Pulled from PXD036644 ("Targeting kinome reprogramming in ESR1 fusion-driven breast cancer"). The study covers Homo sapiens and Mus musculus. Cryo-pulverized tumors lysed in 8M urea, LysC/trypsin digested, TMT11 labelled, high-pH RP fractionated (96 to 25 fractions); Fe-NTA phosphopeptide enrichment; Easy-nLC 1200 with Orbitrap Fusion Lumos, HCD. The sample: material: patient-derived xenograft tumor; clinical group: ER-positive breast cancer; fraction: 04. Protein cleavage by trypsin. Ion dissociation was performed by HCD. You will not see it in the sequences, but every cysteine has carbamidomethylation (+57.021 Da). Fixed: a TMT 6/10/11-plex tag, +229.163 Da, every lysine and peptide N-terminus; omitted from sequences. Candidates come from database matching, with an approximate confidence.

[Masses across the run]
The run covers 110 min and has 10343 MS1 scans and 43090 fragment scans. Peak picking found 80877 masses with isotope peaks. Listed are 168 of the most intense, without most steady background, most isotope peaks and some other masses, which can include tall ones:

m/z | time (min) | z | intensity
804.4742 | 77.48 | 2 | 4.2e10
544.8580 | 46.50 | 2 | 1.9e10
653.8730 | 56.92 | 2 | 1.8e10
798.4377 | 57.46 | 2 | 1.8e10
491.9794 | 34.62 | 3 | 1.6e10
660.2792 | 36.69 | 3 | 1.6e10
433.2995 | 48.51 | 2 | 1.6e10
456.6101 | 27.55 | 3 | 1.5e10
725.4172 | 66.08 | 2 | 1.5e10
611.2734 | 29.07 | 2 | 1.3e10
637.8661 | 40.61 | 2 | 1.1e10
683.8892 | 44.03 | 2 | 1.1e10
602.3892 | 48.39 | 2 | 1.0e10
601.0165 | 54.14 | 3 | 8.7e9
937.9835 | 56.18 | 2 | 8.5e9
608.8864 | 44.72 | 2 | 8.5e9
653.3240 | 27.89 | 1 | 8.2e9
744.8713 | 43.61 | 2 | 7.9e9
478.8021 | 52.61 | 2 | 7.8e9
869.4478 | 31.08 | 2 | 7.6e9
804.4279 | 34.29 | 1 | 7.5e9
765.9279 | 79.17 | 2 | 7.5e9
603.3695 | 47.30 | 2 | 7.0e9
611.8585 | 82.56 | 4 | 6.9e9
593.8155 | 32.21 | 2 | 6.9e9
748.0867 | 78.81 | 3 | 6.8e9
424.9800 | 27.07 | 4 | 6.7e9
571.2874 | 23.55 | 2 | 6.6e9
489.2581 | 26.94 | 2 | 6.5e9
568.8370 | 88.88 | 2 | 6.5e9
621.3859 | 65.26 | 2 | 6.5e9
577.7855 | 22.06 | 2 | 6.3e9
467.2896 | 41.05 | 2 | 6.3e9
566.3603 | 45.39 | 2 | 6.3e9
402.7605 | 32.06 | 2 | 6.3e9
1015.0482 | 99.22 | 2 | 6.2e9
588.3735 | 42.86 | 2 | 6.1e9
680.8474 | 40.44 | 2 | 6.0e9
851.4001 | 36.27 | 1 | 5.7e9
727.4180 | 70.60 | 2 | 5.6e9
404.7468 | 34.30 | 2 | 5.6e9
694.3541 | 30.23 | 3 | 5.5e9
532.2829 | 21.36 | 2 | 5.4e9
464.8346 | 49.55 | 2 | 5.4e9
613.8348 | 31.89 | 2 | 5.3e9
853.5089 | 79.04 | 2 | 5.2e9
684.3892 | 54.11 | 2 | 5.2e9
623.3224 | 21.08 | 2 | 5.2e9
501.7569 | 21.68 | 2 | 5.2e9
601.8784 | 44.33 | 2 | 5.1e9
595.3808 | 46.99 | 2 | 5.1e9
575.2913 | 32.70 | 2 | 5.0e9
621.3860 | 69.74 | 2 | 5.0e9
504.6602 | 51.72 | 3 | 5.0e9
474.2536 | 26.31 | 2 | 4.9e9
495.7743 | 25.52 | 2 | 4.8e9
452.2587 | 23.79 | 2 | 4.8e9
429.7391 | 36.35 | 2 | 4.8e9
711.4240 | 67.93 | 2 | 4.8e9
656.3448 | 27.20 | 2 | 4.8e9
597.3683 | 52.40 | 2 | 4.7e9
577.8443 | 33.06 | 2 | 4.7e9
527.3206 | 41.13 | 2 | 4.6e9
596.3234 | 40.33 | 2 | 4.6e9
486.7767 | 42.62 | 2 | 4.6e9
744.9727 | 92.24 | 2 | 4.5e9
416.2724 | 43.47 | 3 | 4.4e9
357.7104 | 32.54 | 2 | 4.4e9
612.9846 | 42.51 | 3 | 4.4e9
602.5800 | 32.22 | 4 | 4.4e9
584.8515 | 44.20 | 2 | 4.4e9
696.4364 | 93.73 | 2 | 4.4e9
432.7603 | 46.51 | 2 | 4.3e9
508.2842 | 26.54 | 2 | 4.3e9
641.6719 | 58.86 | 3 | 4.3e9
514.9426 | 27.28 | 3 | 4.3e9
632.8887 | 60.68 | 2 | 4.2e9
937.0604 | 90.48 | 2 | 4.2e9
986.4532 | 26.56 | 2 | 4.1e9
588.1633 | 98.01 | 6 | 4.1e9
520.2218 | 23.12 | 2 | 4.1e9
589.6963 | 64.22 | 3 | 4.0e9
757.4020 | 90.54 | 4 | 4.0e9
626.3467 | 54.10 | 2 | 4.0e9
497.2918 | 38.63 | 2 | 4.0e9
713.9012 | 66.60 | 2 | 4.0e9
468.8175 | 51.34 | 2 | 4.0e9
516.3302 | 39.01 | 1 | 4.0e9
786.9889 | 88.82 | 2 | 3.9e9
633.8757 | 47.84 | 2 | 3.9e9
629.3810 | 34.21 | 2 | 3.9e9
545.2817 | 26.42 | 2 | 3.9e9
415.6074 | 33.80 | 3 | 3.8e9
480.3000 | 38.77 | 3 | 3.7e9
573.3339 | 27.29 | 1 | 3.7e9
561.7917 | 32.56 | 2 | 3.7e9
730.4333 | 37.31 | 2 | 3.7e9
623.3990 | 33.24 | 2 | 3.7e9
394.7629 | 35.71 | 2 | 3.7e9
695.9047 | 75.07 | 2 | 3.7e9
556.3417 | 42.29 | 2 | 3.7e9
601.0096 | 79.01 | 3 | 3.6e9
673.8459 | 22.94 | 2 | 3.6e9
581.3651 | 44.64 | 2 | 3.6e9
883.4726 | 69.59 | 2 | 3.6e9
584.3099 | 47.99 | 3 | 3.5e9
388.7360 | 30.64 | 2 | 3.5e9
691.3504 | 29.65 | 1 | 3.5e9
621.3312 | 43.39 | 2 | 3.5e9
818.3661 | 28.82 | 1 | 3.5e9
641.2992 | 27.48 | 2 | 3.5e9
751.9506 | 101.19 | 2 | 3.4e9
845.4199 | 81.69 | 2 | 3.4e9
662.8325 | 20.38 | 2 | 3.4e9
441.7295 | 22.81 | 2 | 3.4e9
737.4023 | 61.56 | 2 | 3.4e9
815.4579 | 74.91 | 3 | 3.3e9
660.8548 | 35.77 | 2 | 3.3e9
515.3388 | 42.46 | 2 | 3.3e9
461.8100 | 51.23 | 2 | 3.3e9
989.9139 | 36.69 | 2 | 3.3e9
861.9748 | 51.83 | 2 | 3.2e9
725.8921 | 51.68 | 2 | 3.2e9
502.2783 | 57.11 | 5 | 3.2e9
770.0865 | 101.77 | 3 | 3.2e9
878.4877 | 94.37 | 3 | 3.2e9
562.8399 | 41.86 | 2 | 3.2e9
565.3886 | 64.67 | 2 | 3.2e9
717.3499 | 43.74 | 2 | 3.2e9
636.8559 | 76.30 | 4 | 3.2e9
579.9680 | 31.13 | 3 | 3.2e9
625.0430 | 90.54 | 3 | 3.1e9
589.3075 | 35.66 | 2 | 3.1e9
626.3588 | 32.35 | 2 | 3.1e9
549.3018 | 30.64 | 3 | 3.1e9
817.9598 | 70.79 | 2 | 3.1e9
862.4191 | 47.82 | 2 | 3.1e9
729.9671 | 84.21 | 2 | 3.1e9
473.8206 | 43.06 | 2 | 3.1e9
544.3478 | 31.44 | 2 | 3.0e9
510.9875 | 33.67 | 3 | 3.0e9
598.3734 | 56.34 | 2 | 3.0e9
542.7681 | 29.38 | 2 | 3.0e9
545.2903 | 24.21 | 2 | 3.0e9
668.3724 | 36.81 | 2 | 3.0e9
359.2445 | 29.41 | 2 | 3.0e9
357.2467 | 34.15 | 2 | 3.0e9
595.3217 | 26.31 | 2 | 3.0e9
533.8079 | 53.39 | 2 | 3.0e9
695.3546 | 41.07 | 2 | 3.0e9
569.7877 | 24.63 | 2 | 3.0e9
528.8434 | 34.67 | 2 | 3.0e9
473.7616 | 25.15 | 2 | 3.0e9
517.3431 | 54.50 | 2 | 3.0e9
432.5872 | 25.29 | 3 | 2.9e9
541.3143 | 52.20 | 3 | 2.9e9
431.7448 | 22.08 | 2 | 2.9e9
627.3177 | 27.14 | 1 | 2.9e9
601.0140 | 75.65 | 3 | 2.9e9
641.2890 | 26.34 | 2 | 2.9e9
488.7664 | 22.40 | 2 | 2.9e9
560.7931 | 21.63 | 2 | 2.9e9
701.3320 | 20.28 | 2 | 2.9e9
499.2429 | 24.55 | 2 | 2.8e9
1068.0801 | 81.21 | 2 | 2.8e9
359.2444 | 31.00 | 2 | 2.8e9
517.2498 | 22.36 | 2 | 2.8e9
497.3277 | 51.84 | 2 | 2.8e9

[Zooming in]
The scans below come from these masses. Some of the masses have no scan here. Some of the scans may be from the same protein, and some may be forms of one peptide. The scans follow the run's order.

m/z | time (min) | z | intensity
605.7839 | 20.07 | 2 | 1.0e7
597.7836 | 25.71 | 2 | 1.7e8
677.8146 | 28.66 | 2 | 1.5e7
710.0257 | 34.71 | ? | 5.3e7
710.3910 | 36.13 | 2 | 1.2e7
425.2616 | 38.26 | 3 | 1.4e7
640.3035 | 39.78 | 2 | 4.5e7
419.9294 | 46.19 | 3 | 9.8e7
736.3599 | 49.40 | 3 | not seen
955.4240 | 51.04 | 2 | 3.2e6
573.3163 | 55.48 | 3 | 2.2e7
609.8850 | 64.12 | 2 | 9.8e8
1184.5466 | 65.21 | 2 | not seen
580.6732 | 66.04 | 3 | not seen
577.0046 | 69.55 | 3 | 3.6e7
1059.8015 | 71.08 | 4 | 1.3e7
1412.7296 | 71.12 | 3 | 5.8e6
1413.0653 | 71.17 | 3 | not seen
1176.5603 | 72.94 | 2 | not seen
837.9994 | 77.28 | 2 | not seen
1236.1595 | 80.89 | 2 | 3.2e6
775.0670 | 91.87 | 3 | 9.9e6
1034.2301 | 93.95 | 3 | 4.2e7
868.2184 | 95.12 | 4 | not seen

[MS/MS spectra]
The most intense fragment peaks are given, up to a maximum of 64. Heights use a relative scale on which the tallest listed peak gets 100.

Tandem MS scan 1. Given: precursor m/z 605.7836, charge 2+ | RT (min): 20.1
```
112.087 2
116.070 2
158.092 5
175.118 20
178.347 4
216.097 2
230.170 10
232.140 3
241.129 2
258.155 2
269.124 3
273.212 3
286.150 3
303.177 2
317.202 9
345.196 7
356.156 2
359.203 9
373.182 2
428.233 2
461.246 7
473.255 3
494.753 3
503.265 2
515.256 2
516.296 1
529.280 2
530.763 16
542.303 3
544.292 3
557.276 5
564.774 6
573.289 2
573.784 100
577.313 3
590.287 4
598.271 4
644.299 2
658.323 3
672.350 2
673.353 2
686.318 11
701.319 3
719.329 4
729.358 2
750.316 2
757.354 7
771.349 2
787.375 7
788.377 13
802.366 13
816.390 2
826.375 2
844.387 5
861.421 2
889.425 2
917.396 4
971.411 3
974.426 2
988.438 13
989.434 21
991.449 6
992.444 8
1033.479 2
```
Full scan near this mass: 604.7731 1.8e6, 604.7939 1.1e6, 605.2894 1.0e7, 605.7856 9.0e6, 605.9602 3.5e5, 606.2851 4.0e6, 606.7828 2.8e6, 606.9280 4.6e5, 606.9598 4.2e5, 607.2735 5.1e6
Candidate peptides: {"DM[Oxidation]EEASQR": 0.99}
Peak assignments:
y1 175.118
y2 303.177
y4 461.246
y5 590.287
y6 719.329
b1 345.196
b4 750.316
y1-NH3 158.092
y2-NH3 286.150
y3-NH3 373.182
y6-H2O 701.319
y7-CH4SO 802.366
b2-CH4SO 428.233
b3-CH4SO 557.276
b4-CH4SO 686.318
b5-CH4SO 757.354
b6-CH4SO 844.387
a1 317.202
precursor-CH4SO 2+ 573.784
R-NH3 immonium 112.087
whole tag 230.170

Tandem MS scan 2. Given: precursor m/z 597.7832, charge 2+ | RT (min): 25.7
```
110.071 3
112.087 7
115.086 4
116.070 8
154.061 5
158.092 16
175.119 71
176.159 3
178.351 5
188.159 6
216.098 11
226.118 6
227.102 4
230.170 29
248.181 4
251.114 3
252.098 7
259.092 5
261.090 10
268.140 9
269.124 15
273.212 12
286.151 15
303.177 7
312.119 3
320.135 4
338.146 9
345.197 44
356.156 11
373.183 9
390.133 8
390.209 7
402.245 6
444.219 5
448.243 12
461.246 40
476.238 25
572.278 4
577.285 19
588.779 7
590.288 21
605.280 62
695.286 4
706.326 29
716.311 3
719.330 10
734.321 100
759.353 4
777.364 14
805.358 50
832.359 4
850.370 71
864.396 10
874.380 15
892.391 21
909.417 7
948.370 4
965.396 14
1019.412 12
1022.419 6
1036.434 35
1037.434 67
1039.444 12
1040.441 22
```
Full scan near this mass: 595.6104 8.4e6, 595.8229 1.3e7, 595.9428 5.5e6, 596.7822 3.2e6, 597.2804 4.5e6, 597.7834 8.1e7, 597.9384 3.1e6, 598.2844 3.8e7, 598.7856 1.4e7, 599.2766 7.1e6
Compared with scan 1, the neutral mass is about 16.00 Da lighter. Shared peaks include scan 1's b1, y1, y2, y4, y5 and y6. Moved by the same mass: that scan's b4 to 734.321.
Candidate peptides: {"DMEEASQR": 0.99}
Peak assignments:
y1 175.119
y2 303.177
y3 390.209
y4 461.246
y5 590.288
y6 719.330
y7 850.370
b1 345.197
b2 476.238
b3 605.280
b4 734.321
b5 805.358
b6 892.391
y1-NH3 158.092
y2-NH3 286.151
y3-NH3 373.183
y4-NH3 444.219
y5-H2O 572.278
y7-H2O 832.359
b4-H2O 716.311
b6-H2O 874.380
a2 448.243
a3 577.285
a4 706.326
a5 777.364
a6 864.396
precursor-H2O 2+ 588.779
internal-SQ 216.098
internal-EE 259.092
internal-ME 261.090
internal-MEE 390.133
R-NH3 immonium 112.087
whole tag 230.170

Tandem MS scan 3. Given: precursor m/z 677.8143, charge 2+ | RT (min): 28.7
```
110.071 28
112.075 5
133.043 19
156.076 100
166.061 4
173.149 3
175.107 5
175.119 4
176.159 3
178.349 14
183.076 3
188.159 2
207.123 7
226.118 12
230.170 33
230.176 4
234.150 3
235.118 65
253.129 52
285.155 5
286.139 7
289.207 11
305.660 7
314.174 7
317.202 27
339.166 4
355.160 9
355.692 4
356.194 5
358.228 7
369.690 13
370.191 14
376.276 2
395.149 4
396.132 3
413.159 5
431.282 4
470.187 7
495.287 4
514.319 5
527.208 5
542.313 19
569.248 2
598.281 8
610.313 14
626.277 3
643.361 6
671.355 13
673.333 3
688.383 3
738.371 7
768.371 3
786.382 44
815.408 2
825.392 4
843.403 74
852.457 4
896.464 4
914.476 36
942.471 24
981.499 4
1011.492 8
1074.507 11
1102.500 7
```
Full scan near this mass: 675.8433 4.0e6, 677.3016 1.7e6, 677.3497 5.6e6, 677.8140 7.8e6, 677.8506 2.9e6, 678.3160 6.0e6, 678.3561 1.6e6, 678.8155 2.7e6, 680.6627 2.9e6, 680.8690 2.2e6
Candidate peptides: {"SPQEDGVCPH": 0.99}
Peak assignments:
y1 156.076
y2 253.129
y3 413.159
y5 569.248
b1 317.202
b3 542.313
b4 671.355
b5 786.382
b6 843.403
b7 942.471
b8 1102.500
y2-H2O 235.118
y3-H2O 395.149
b5-H2O 768.371
b6-H2O 825.392
a1 289.207
a3 514.319
a4 643.361
a6 815.408
a7 914.476
a8 1074.507
internal-PQ 226.118
internal-PQE 355.160
internal-PQED 470.187
internal-PQEDG 527.208
internal-PQEDGV 626.277
H immonium 110.071
C(cam) immonium 133.043
whole tag 230.170

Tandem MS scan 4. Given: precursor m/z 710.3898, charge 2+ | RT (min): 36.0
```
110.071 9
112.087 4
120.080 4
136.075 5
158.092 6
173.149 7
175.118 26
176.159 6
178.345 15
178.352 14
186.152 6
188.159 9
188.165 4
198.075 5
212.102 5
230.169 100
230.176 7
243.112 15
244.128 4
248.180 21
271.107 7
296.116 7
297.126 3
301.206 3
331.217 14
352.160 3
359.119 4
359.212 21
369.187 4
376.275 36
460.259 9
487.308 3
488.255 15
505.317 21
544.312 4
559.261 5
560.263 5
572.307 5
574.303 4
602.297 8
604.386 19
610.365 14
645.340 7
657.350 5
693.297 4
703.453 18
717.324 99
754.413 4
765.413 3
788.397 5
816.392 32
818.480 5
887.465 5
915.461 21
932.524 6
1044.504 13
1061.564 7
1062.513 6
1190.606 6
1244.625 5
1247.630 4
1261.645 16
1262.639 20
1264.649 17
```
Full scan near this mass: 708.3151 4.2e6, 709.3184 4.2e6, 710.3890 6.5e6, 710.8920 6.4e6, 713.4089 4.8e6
Candidate peptides: {"EENDVVEK": 0.99}
Peak assignments:
y1 376.275
y2 505.317
y3 604.386
y4 703.453
y5 818.480
y6 932.524
y7 1061.564
b1 359.212
b2 488.255
b3 602.297
b4 717.324
b5 816.392
b6 915.461
b7 1044.504
y2-H2O 487.308
a1 331.217
a2 460.259
a3 574.303
a5 788.397
a6 887.465
internal-END 359.119
whole tag 230.169

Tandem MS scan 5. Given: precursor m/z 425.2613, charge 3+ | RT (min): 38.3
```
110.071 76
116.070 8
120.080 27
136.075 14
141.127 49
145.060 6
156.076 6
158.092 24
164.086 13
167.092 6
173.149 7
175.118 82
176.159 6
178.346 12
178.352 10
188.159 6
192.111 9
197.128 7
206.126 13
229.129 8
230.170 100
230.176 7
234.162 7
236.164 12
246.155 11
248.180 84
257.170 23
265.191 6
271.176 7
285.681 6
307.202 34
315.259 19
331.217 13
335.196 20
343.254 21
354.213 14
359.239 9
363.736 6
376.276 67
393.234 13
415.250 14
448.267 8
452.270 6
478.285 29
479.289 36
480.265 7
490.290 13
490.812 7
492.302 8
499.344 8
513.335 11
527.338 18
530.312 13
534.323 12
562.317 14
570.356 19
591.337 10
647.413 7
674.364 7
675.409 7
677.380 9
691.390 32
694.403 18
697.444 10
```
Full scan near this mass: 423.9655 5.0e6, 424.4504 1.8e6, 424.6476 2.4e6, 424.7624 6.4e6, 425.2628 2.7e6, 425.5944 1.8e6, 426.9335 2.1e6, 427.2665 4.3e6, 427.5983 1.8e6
Candidate peptides: {"IM[Oxidation]TLGHK": 0.98}
Peak assignments:
y1 376.276
y2 513.335
y2 2+ 257.170
y3 570.356
y3 2+ 285.681
b1 343.254
b2 490.290
b3 591.337
b3-CH4SO 527.338
b5-CH4SO 697.444
a1 315.259
H immonium 110.071
whole tag 230.170

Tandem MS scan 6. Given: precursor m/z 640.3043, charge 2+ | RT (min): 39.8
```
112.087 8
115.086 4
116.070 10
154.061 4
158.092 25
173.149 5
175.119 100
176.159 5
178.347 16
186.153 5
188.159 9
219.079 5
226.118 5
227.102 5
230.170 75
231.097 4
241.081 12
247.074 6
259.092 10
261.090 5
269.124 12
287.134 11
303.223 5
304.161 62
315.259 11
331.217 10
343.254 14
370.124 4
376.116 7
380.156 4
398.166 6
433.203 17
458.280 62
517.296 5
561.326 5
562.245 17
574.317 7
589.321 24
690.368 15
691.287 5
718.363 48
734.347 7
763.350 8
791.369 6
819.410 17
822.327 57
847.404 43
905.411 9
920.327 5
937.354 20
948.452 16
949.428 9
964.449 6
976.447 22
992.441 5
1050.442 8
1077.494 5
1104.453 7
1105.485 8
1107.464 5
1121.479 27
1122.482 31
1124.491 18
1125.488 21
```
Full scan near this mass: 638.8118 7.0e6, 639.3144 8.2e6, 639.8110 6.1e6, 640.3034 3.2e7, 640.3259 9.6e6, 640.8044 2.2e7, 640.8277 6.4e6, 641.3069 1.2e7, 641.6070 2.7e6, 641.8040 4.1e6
Candidate peptides: {"LDMEEEER": 0.99}
Peak assignments:
y1 175.119
y2 304.161
y3 433.203
y4 562.245
y5 691.287
y6 822.327
y7 937.354
b1 343.254
b2 458.280
b3 589.321
b4 718.363
b5 847.404
b6 976.447
b7 1105.485
y1-NH3 158.092
y2-NH3 287.134
y7-NH3 920.327
a1 315.259
a3 561.326
a4 690.368
a5 819.410
a6 948.452
a7 1077.494
internal-DM-CO 219.079
internal-EE-CO 231.097
internal-EE-H2O 241.081
internal-DM 247.074
internal-EE 259.092
internal-ME 261.090
internal-DME 376.116
R-NH3 immonium 112.087
whole tag 230.170

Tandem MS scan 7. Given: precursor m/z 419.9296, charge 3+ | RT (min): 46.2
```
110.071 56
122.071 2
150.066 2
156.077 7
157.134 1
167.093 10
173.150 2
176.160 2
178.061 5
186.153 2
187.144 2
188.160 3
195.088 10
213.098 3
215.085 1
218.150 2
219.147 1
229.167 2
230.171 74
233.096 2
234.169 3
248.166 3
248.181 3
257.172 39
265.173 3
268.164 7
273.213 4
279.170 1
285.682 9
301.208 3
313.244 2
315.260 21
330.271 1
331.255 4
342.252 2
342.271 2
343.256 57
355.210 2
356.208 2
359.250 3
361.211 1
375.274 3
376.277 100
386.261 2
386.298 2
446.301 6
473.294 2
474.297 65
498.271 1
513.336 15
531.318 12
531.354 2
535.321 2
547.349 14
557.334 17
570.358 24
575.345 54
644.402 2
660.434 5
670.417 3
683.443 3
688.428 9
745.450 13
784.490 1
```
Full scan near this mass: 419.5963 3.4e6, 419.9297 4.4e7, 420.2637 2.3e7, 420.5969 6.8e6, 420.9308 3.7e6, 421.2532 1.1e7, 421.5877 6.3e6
Against scan 5, the neutral mass is about 16.00 Da lighter. The peaks in common include that scan's b1, y1, y2, y2 2+, y3 and y3 2+. Shifted by that mass: scan 5's b2 to 474.297, b3 to 575.345.
Candidate peptides: {"IMTLGHK": 0.99}
Peak assignments:
y1 376.277
y2 513.336
y2 2+ 257.172
y3 570.358
y3 2+ 285.682
y4 683.443
y5 784.490
b1 343.256
b2 474.297
b3 575.345
b4 688.428
b5 745.450
y1-NH3 359.250
b3-H2O 557.334
b4-H2O 670.417
a1 315.260
a2 446.301
a3 547.349
a4 660.434
internal-GH-CO 167.093
internal-GH 195.088
internal-MT-H2O 215.085
internal-MT 233.096
H immonium 110.071
whole tag 230.171

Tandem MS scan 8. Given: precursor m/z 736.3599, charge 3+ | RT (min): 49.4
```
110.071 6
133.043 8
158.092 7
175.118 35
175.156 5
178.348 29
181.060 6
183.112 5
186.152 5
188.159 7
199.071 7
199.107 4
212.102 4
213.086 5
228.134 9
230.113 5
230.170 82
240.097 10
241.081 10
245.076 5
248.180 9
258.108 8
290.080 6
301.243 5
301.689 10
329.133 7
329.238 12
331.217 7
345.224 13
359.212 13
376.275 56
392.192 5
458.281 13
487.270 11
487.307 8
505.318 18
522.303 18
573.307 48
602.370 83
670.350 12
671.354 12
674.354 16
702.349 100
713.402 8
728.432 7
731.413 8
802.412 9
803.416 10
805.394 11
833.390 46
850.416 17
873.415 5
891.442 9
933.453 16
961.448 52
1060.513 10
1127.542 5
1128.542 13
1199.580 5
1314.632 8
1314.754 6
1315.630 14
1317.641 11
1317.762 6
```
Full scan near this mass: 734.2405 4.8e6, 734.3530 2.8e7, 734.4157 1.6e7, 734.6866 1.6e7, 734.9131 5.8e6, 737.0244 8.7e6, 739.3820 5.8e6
Candidate peptides: no confident match

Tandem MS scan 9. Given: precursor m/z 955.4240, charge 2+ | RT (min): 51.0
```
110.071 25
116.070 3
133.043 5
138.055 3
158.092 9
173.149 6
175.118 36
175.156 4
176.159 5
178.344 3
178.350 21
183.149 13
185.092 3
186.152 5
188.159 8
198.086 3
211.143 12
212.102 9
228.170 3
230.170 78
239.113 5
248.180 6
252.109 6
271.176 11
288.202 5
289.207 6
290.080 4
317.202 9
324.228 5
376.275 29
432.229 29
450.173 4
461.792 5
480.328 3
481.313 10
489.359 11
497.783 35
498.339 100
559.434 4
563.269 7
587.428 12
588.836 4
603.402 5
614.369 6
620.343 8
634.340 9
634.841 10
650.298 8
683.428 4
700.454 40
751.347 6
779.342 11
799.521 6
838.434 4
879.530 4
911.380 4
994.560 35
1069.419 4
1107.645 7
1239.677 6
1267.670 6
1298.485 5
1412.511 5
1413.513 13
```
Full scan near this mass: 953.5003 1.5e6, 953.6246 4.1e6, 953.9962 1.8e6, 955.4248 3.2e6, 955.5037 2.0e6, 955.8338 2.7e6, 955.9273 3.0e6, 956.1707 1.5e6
Candidate peptides: {"SDMSECENDDPLLR": 0.99}
Peak assignments:
y1 175.118
y2 288.202
y4 498.339
b1 317.202
b2 432.229
b3 563.269
b4 650.298
b5 779.342
b10 1412.511
y1-NH3 158.092
y2-NH3 271.176
y4-H2O 480.328
y4-NH3 481.313
a1 289.207
a5 751.347
internal-PLL 324.228
C(cam) immonium 133.043
whole tag 230.170
Probably mixed in: KYEDICPSTHNM[Oxidation]DVPNIK, 3+, precursor 955.50. Ions: y1 376.275, y2 489.359, y3 603.402, y4 700.454, y5 799.521, b3 879.530, b4 994.560, b5 1107.645, b6 1267.670

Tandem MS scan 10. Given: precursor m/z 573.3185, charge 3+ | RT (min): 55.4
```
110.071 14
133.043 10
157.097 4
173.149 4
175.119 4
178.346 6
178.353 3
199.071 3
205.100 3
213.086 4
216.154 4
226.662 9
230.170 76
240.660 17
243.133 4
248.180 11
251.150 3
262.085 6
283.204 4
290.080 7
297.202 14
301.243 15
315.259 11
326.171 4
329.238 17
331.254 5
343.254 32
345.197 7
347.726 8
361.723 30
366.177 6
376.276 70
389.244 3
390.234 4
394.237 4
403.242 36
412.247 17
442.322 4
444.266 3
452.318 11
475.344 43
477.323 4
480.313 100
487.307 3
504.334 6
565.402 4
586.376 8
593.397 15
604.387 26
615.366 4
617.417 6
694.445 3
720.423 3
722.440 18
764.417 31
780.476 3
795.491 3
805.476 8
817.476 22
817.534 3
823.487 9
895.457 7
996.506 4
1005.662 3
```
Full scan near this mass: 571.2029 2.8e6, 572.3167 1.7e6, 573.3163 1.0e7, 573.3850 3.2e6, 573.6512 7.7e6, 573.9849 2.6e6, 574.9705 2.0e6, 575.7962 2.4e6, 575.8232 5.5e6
Candidate peptides: {"IHLETMCEVK": 0.99}
Peak assignments:
y1 376.276
y2 475.344
y3 604.387
y4 764.417
y5 895.457
y6 996.506
b1 343.254
b2 480.313
b2 2+ 240.660
b3 593.397
b3 2+ 297.202
b4 722.440
b4 2+ 361.723
b5 823.487
b5 2+ 412.247
y3-H2O 586.376
b5-H2O 805.476
b5-H2O 2+ 403.242
a1 315.259
a2 452.318
a3 565.402
a4 694.445
a5 795.491
internal-LE 243.133
internal-HL 251.150
internal-CE-CO 262.085
internal-CE 290.080
H immonium 110.071
C(cam) immonium 133.043
whole tag 230.170

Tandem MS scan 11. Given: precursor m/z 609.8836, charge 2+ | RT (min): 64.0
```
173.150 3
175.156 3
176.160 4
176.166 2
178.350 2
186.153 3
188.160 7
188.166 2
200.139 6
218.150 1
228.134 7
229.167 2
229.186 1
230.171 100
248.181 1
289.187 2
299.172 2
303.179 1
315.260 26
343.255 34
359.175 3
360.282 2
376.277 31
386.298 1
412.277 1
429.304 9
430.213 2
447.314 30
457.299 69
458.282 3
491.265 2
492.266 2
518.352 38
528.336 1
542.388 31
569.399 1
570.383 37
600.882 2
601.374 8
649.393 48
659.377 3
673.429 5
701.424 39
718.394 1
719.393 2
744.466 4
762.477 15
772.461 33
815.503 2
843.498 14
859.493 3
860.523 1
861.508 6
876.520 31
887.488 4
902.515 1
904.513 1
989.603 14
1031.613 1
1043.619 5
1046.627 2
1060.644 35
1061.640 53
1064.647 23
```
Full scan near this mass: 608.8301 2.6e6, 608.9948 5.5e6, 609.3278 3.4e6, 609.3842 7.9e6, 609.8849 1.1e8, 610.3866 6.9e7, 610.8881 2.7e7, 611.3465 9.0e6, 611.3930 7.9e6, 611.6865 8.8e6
Candidate peptides: {"LNIMAAK": 0.99}
Peak assignments:
y1 376.277
y2 447.314
y3 518.352
y4 649.393
y5 762.477
y6 876.520
b1 343.255
b2 457.299
b3 570.383
b4 701.424
b5 772.461
b6 843.498
y6-NH3 859.493
a1 315.260
a2 429.304
a3 542.388
a4 673.429
a5 744.466
a6 815.503
precursor-H2O 2+ 600.882
precursor-NH3 2+ 601.374
internal-NI-CO 200.139
internal-NI 228.134
internal-NIM 359.175
internal-NIMA 430.213
whole tag 230.171

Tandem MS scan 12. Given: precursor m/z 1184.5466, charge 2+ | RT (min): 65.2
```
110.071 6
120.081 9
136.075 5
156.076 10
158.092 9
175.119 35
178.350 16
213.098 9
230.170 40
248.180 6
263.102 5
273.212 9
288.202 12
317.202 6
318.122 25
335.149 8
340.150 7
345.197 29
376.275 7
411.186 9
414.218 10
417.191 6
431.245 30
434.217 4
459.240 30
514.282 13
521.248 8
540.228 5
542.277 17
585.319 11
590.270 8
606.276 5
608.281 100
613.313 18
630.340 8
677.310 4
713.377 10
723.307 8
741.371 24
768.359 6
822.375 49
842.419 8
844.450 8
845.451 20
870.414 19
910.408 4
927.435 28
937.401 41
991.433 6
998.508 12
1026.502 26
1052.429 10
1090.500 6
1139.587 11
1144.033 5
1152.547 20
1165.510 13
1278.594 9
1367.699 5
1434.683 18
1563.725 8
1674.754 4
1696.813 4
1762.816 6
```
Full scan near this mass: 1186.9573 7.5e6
Candidate peptides: {"DNM[Oxidation]AQEGVILDDVDSSVCR": 0.99}
Peak assignments:
y1 175.119
y2 335.149
y3 434.217
y4 521.248
y5 608.281
y6 723.307
y7 822.375
y8 937.401
y9 1052.429
y10 1165.510
y11 1278.594
y13 1434.683
y14 1563.725
y16 1762.816
b1 345.197
b2 459.240
b3 606.276
b4 677.310
b7 991.433
b8 1090.500
y1-NH3 158.092
y2-NH3 318.122
y3-NH3 417.191
y5-H2O 590.270
y15-NH3 1674.754
b3-CH4SO 542.277
b4-CH4SO 613.313
b5-CH4SO 741.371
b6-CH4SO 870.414
b7-CH4SO 927.435
b8-CH4SO 1026.502
b9-CH4SO 1139.587
b11-CH4SO 1367.699
b14-CH4SO 1696.813
a1 317.202
a2 431.245
precursor-CH4SO 2+ 1152.547
whole tag 230.170

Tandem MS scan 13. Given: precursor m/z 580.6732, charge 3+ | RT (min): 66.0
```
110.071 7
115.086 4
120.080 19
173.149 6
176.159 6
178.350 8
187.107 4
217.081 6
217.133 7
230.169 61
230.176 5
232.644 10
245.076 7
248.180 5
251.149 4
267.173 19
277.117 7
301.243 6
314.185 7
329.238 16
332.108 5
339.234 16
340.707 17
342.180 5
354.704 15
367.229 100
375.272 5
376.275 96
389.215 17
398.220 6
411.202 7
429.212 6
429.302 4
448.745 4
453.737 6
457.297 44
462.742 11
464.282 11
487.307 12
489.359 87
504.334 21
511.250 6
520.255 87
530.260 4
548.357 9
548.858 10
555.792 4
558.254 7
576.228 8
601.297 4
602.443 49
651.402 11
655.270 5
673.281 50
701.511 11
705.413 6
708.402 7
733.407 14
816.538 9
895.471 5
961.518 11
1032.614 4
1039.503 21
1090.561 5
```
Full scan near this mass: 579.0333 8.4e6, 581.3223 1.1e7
Candidate peptides: {"HPPFSEDVLLK": 0.99}
Peak assignments:
y1 376.275
y2 489.359
y3 602.443
y4 701.511
y5 816.538
y7 1032.614
b1 367.229
b2 464.282
b2 2+ 232.644
b4 708.402
b4 2+ 354.704
b5 2+ 398.220
b6 2+ 462.742
b7 1039.503
b7 2+ 520.255
b5-H2O 2+ 389.215
b6-H2O 2+ 453.737
b7-H2O 2+ 511.250
a1 339.234
internal-SE 217.081
internal-ED 245.076
internal-SED 332.108
internal-PPF 342.180
internal-PPFS 429.212
internal-PPFSE 558.254
internal-PFSED 576.228
internal-PPFSED 673.281
H immonium 110.071
F immonium 120.080
whole tag 230.169

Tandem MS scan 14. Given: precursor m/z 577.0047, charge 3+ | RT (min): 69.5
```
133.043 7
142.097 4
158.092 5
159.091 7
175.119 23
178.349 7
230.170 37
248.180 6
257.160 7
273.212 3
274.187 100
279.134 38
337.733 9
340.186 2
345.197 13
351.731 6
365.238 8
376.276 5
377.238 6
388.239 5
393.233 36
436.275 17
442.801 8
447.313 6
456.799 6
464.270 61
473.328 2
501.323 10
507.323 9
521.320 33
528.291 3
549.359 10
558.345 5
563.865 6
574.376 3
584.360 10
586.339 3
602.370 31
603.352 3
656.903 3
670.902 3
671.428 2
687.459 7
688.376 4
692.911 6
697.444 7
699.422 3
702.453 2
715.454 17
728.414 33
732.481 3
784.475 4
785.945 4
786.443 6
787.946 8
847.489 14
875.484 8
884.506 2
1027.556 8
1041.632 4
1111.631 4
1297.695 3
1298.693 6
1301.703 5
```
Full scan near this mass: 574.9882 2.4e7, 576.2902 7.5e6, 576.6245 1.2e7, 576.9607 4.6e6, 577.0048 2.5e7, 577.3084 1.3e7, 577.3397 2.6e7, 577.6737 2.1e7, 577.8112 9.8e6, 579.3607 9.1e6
Candidate peptides: {"DKPLELWDVR": 0.99}
Peak assignments:
y1 175.119
y2 274.187
y5 688.376
y8 1027.556
y9 2+ 692.911
b1 345.197
b2 702.453
b2 2+ 351.731
b4 2+ 456.799
b5 1041.632
b5 2+ 521.320
b7 2+ 670.902
b8 2+ 728.414
y1-NH3 158.092
y2-NH3 257.160
internal-PLE 340.186
internal-KPLE 697.444
W immonium 159.091
whole tag 230.170

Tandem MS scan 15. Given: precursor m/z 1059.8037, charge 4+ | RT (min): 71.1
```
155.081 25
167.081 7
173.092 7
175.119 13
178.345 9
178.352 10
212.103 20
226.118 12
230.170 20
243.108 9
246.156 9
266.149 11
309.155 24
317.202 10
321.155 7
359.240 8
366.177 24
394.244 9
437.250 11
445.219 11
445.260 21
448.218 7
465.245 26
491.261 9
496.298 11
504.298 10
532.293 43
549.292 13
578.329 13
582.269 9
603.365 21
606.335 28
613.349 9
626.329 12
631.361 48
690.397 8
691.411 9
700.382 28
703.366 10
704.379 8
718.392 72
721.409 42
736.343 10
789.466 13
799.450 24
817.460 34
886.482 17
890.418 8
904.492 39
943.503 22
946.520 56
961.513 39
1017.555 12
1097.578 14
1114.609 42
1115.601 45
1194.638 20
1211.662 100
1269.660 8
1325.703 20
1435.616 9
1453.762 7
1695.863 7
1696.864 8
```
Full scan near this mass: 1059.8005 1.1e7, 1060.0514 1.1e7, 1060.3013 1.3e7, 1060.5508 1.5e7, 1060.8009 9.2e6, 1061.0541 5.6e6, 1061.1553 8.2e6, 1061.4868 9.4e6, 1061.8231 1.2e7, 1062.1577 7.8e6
Candidate peptides: {"SQSVSVSGPGPGPGPGLCPGPNVLLNQQNPPAPQPQHLAR": 0.99}
Peak assignments:
y1 175.119
y2 246.156
y3 359.240
y4 496.298
y6 721.409
y8 946.520
y9 1017.555
y10 1114.609
y11 1211.662
y11 2+ 606.335
y12 1325.703
y13 1453.762
y15 1695.863
b1 317.202
b2 445.260
b3 532.293
b4 631.361
b5 718.392
b6 817.460
b7 904.492
b8 961.513
b12 1269.660
y6-NH3 704.379
y10-NH3 2+ 549.292
b4-H2O 613.349
b5-H2O 700.382
b6-H2O 799.450
b7-H2O 886.482
b8-H2O 943.503
b10-H2O 1097.578
b11-H2O 1194.638
a3 504.298
a4 603.365
a5 690.397
a6 789.466
internal-GP 155.081
internal-PN 212.103
internal-PQ 226.118
internal-NQ 243.108
internal-PPA 266.149
internal-NPP 309.155
internal-PGPN 366.177
internal-PGPNV 465.245
internal-PPAPQ 491.261
internal-PGPNVL 578.329
internal-PGPGLC 582.269
whole tag 230.170
y15 M+1 1696.864

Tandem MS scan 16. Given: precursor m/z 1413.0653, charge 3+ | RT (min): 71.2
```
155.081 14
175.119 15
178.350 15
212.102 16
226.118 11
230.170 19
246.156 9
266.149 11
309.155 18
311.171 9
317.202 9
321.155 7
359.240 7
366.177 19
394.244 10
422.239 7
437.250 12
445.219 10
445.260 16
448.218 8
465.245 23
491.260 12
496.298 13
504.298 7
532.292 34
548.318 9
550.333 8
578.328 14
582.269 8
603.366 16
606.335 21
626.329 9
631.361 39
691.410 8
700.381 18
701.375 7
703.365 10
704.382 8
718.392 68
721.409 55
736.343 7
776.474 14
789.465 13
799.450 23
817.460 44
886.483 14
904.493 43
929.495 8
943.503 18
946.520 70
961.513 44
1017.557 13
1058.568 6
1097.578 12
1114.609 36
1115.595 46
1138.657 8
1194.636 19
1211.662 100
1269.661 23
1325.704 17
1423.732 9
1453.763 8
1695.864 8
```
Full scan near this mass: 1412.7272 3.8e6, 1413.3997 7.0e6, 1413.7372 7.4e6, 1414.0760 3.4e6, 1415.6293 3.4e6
Candidate peptides: {"SQSVSVSGPGPGPGPGLCPGPNVLLNQQNPPAPQPQHLAR selected as M+1": 0.85, "SQSVSVSGPGPGPGPGLCPGPN[Deamidated]VLLNQQNPPAPQPQHLAR": 0.10}
A deamidated peptide is hard to tell from a heavier isotope of the unmodified one.
Peak assignments (first sequence):
y1 175.119
y2 246.156
y3 359.240
y4 496.298
y6 721.409
y8 946.520
y9 1017.557
y10 1114.609
y11 1211.662
y11 2+ 606.335
y12 1325.704
y13 1453.763
y15 1695.864
b1 317.202
b2 445.260
b3 532.292
b4 631.361
b5 718.392
b6 817.460
b7 904.493
b8 961.513
b9 1058.568
b10 1115.595
b12 1269.661
b14 1423.732
y6-NH3 704.382
y8-NH3 929.495
b5-H2O 700.381
b6-H2O 799.450
b7-H2O 886.483
b8-H2O 943.503
b10-H2O 1097.578
b11-H2O 1194.636
a3 504.298
a4 603.366
a6 789.465
internal-GP 155.081
internal-PN 212.102
internal-PQ 226.118
internal-PPA 266.149
internal-NPP 309.155
internal-PNV 311.171
internal-PGPN 366.177
internal-PGPGL 422.239
internal-PGPNV 465.245
internal-PPAPQ 491.260
internal-PGPNVL 578.328
internal-PGPGLC 582.269
internal-PQPQHL 701.375
whole tag 230.170

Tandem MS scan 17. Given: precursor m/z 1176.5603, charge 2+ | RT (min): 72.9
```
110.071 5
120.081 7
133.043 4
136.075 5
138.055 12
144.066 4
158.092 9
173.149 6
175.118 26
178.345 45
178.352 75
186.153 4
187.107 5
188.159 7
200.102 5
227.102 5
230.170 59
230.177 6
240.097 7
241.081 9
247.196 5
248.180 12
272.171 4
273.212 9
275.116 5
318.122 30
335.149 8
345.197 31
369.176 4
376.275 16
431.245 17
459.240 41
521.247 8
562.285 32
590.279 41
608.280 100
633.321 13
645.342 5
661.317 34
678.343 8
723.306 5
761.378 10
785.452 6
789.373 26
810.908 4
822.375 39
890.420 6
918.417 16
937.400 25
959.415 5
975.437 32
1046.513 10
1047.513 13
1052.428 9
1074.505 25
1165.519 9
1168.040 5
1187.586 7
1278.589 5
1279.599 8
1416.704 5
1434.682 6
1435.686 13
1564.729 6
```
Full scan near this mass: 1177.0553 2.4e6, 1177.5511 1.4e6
Compared with scan 12, this peptide measures about 15.97 Da lighter. Shared peaks include scan 12's y5, y6, y7, y8, y9, y10, y11 and y13. Shifted by that mass: scan 12's b8 to 1074.505.
Candidate peptides: {"DNMAQEGVILDDVDSSVCR": 0.90}
Peak assignments:
y1 175.118
y2 335.149
y4 521.247
y5 608.280
y6 723.306
y7 822.375
y8 937.400
y9 1052.428
y10 1165.519
y11 1278.589
y13 1434.682
b1 345.197
b2 459.240
b3 590.279
b4 661.317
b5 789.373
b6 918.417
b7 975.437
b8 1074.505
b9 1187.586
y1-NH3 158.092
y2-NH3 318.122
a2 431.245
a3 562.285
a4 633.321
a5 761.378
a6 890.420
a8 1046.513
precursor-NH3 2+ 1168.040
internal-SV 187.107
internal-AQ 200.102
C(cam) immonium 133.043
whole tag 230.170
a8 M+1 1047.513

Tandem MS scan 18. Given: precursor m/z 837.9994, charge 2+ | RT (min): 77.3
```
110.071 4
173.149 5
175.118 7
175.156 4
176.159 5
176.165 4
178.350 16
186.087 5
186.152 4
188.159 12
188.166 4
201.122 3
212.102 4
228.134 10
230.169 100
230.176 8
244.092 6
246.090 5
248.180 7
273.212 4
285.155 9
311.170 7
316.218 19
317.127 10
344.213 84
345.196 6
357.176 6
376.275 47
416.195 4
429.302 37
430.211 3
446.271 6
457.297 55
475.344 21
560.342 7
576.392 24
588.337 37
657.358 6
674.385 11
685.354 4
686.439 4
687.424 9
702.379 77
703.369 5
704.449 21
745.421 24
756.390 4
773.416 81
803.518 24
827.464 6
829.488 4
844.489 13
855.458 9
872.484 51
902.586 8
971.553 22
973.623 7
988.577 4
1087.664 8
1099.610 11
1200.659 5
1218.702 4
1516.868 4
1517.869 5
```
Candidate peptides: {"NLMNAVVQTVK": 0.99}
Peak assignments:
y1 376.275
y2 475.344
y3 576.392
y4 704.449
y5 803.518
y6 902.586
y7 973.623
y8 1087.664
y9 1218.702
b1 344.213
b2 457.297
b3 588.337
b4 702.379
b5 773.416
b6 872.484
b7 971.553
b8 1099.610
b9 1200.659
y4-H2O 686.439
y4-NH3 687.424
b4-NH3 685.354
b5-NH3 756.390
b6-NH3 855.458
a1 316.218
a2 429.302
a3 560.342
a4 674.385
a5 745.421
a6 844.489
precursor-NH3 2+ 829.488
internal-NA 186.087
internal-TV 201.122
internal-VQ 228.134
internal-MN 246.090
internal-NAV 285.155
internal-MNA 317.127
internal-MNAV 416.195
internal-LMNA 430.211
whole tag 230.169

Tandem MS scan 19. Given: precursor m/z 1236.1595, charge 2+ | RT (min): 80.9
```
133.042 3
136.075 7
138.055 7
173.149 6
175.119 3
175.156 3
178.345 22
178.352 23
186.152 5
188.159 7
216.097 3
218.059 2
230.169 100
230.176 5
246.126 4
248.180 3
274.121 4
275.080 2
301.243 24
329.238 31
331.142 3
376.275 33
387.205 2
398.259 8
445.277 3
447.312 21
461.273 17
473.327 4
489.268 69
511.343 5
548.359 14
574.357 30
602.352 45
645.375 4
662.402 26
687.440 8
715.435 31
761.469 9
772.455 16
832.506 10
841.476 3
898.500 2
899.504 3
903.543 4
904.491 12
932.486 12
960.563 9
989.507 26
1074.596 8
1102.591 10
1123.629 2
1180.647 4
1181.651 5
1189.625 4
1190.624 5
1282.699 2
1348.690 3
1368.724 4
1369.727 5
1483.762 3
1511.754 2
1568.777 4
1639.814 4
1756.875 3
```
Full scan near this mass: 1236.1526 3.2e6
Candidate peptides: unknown

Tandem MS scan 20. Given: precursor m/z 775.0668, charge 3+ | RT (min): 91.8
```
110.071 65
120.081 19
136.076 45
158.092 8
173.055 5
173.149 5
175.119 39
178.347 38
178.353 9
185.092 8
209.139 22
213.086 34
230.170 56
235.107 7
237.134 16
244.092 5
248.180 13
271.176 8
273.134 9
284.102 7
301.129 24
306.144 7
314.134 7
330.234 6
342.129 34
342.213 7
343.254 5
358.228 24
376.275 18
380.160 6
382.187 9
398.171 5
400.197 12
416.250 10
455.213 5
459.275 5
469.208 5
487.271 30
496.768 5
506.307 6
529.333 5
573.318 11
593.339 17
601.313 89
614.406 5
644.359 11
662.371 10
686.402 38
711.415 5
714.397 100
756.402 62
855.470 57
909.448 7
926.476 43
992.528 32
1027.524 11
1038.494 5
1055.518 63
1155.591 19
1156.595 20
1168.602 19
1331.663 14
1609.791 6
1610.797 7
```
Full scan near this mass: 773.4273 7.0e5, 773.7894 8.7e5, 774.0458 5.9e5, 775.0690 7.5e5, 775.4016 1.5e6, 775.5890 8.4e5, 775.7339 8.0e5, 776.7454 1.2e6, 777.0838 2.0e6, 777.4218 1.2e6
Candidate peptides: {"QENLPDEIYHVYSFALR": 0.99}
Peak assignments:
y1 175.119
y4 506.307
y5 593.339
y6 756.402
y7 855.470
y8 992.528
y8 2+ 496.768
y9 1155.591
y13 1609.791
b1 358.228
b2 487.271
b3 601.313
b4 714.397
b6 926.476
b7 1055.518
b8 1168.602
b9 1331.663
b13 2+ 909.448
y1-NH3 158.092
y2-NH3 271.176
y3-NH3 342.213
b7-NH3 1038.494
a1 330.234
a2 459.275
a3 573.318
a4 686.402
a7 1027.524
internal-PD-CO 185.092
internal-HV-CO 209.139
internal-PD 213.086
internal-SF 235.107
internal-HV 237.134
internal-EN 244.092
internal-YH-CO 273.134
internal-YH 301.129
internal-SFA 306.144
internal-PDE 342.129
internal-YSF-H2O 380.160
internal-YSF 398.171
internal-YHV 400.197
internal-LPDE 455.213
internal-YSFA 469.208
H immonium 110.071
F immonium 120.081
Y immonium 136.076
whole tag 230.170
y9 M+1 1156.595
y13 M+1 1610.797

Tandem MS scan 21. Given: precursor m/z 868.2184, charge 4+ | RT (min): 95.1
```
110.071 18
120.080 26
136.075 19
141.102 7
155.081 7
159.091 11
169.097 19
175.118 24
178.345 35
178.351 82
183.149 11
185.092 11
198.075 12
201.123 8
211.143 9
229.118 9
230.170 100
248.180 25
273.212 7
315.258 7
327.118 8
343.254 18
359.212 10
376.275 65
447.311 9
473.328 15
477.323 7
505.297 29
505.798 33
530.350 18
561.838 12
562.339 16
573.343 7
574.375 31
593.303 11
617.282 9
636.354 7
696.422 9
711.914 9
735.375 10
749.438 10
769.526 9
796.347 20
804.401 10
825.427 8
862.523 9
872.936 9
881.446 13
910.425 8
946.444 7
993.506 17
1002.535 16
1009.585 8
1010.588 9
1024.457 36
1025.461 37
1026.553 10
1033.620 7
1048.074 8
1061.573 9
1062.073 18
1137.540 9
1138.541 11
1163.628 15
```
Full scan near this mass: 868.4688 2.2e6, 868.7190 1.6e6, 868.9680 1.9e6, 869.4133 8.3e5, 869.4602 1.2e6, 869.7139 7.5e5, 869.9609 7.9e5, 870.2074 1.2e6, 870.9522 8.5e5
Candidate peptides: unassigned

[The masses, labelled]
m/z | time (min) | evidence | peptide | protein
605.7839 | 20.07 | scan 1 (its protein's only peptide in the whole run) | DM[Oxidation]EEASQR | CDKN1B (rests on one peptide)
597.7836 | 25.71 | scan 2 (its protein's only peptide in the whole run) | DMEEASQR | CDKN1B (rests on one peptide)
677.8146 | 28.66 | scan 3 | SPQEDGVCPH | Snx8
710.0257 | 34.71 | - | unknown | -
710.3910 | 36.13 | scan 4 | EENDVVEK | Snx8
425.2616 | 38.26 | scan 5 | IM[Oxidation]TLGHK | KIF3A
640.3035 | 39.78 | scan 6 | LDMEEEER | KIF3A
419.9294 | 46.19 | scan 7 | IMTLGHK | KIF3A
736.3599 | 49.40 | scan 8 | unknown | -
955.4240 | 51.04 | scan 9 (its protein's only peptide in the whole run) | SDMSECENDDPLLR | KIF14 (rests on one peptide)
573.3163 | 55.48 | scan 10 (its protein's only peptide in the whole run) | IHLETMCEVK | PYROXD1 (rests on one peptide)
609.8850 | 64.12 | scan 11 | LNIMAAK | CTNNA1
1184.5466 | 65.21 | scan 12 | DNM[Oxidation]AQEGVILDDVDSSVCR | NTMT1
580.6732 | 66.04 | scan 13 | HPPFSEDVLLK | Snx8
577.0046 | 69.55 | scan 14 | DKPLELWDVR | WDR11
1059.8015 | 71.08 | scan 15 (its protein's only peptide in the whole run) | SQSVSVSGPGPGPGPGLCPGPNVLLNQQNPPAPQPQHLAR | CSTF2T (rests on one peptide)
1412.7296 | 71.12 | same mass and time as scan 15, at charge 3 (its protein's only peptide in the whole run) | SQSVSVSGPGPGPGPGLCPGPNVLLNQQNPPAPQPQHLAR | CSTF2T (rests on one peptide)
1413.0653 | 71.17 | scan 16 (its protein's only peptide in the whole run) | SQSVSVSGPGPGPGPGLCPGPNVLLNQQNPPAPQPQHLAR selected as M+1 | CSTF2T (rests on one peptide)
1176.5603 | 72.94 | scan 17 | DNMAQEGVILDDVDSSVCR | NTMT1
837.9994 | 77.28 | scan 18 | NLMNAVVQTVK | CTNNA1 (or a close relative)
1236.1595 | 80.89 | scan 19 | unknown | -
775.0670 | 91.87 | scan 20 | QENLPDEIYHVYSFALR | NTMT1
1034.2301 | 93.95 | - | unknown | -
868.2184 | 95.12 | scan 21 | unknown | -

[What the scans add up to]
- Scans 3, 4 and 13: 3 peptides of Sorting nexin-8 (Snx8, Q8CFD4, Mus musculus). These scans cover residues 157-167, 304-311 and 450-459 of its 459 residues.
- Scans 5, 6 and 7: 2 peptides of Kinesin-like protein KIF3A (KIF3A, Q9Y496, Homo sapiens). These scans cover residues 198-204 and 437-444 of its 699 residues.
- Scans 11 and 18: 2 peptides of Catenin alpha-1 (CTNNA1, P35221, Homo sapiens). These scans cover residues 187-193 and 824-834 of its 906 residues. 1 of the peptides could also come from a close relative.
- Scans 12, 17 and 20: 2 peptides of N-terminal Xaa-Pro-Lys N-methyltransferase 1 (NTMT1, Q9BV86, Homo sapiens). These scans cover residues 167-185 and 207-223 of its 223 residues.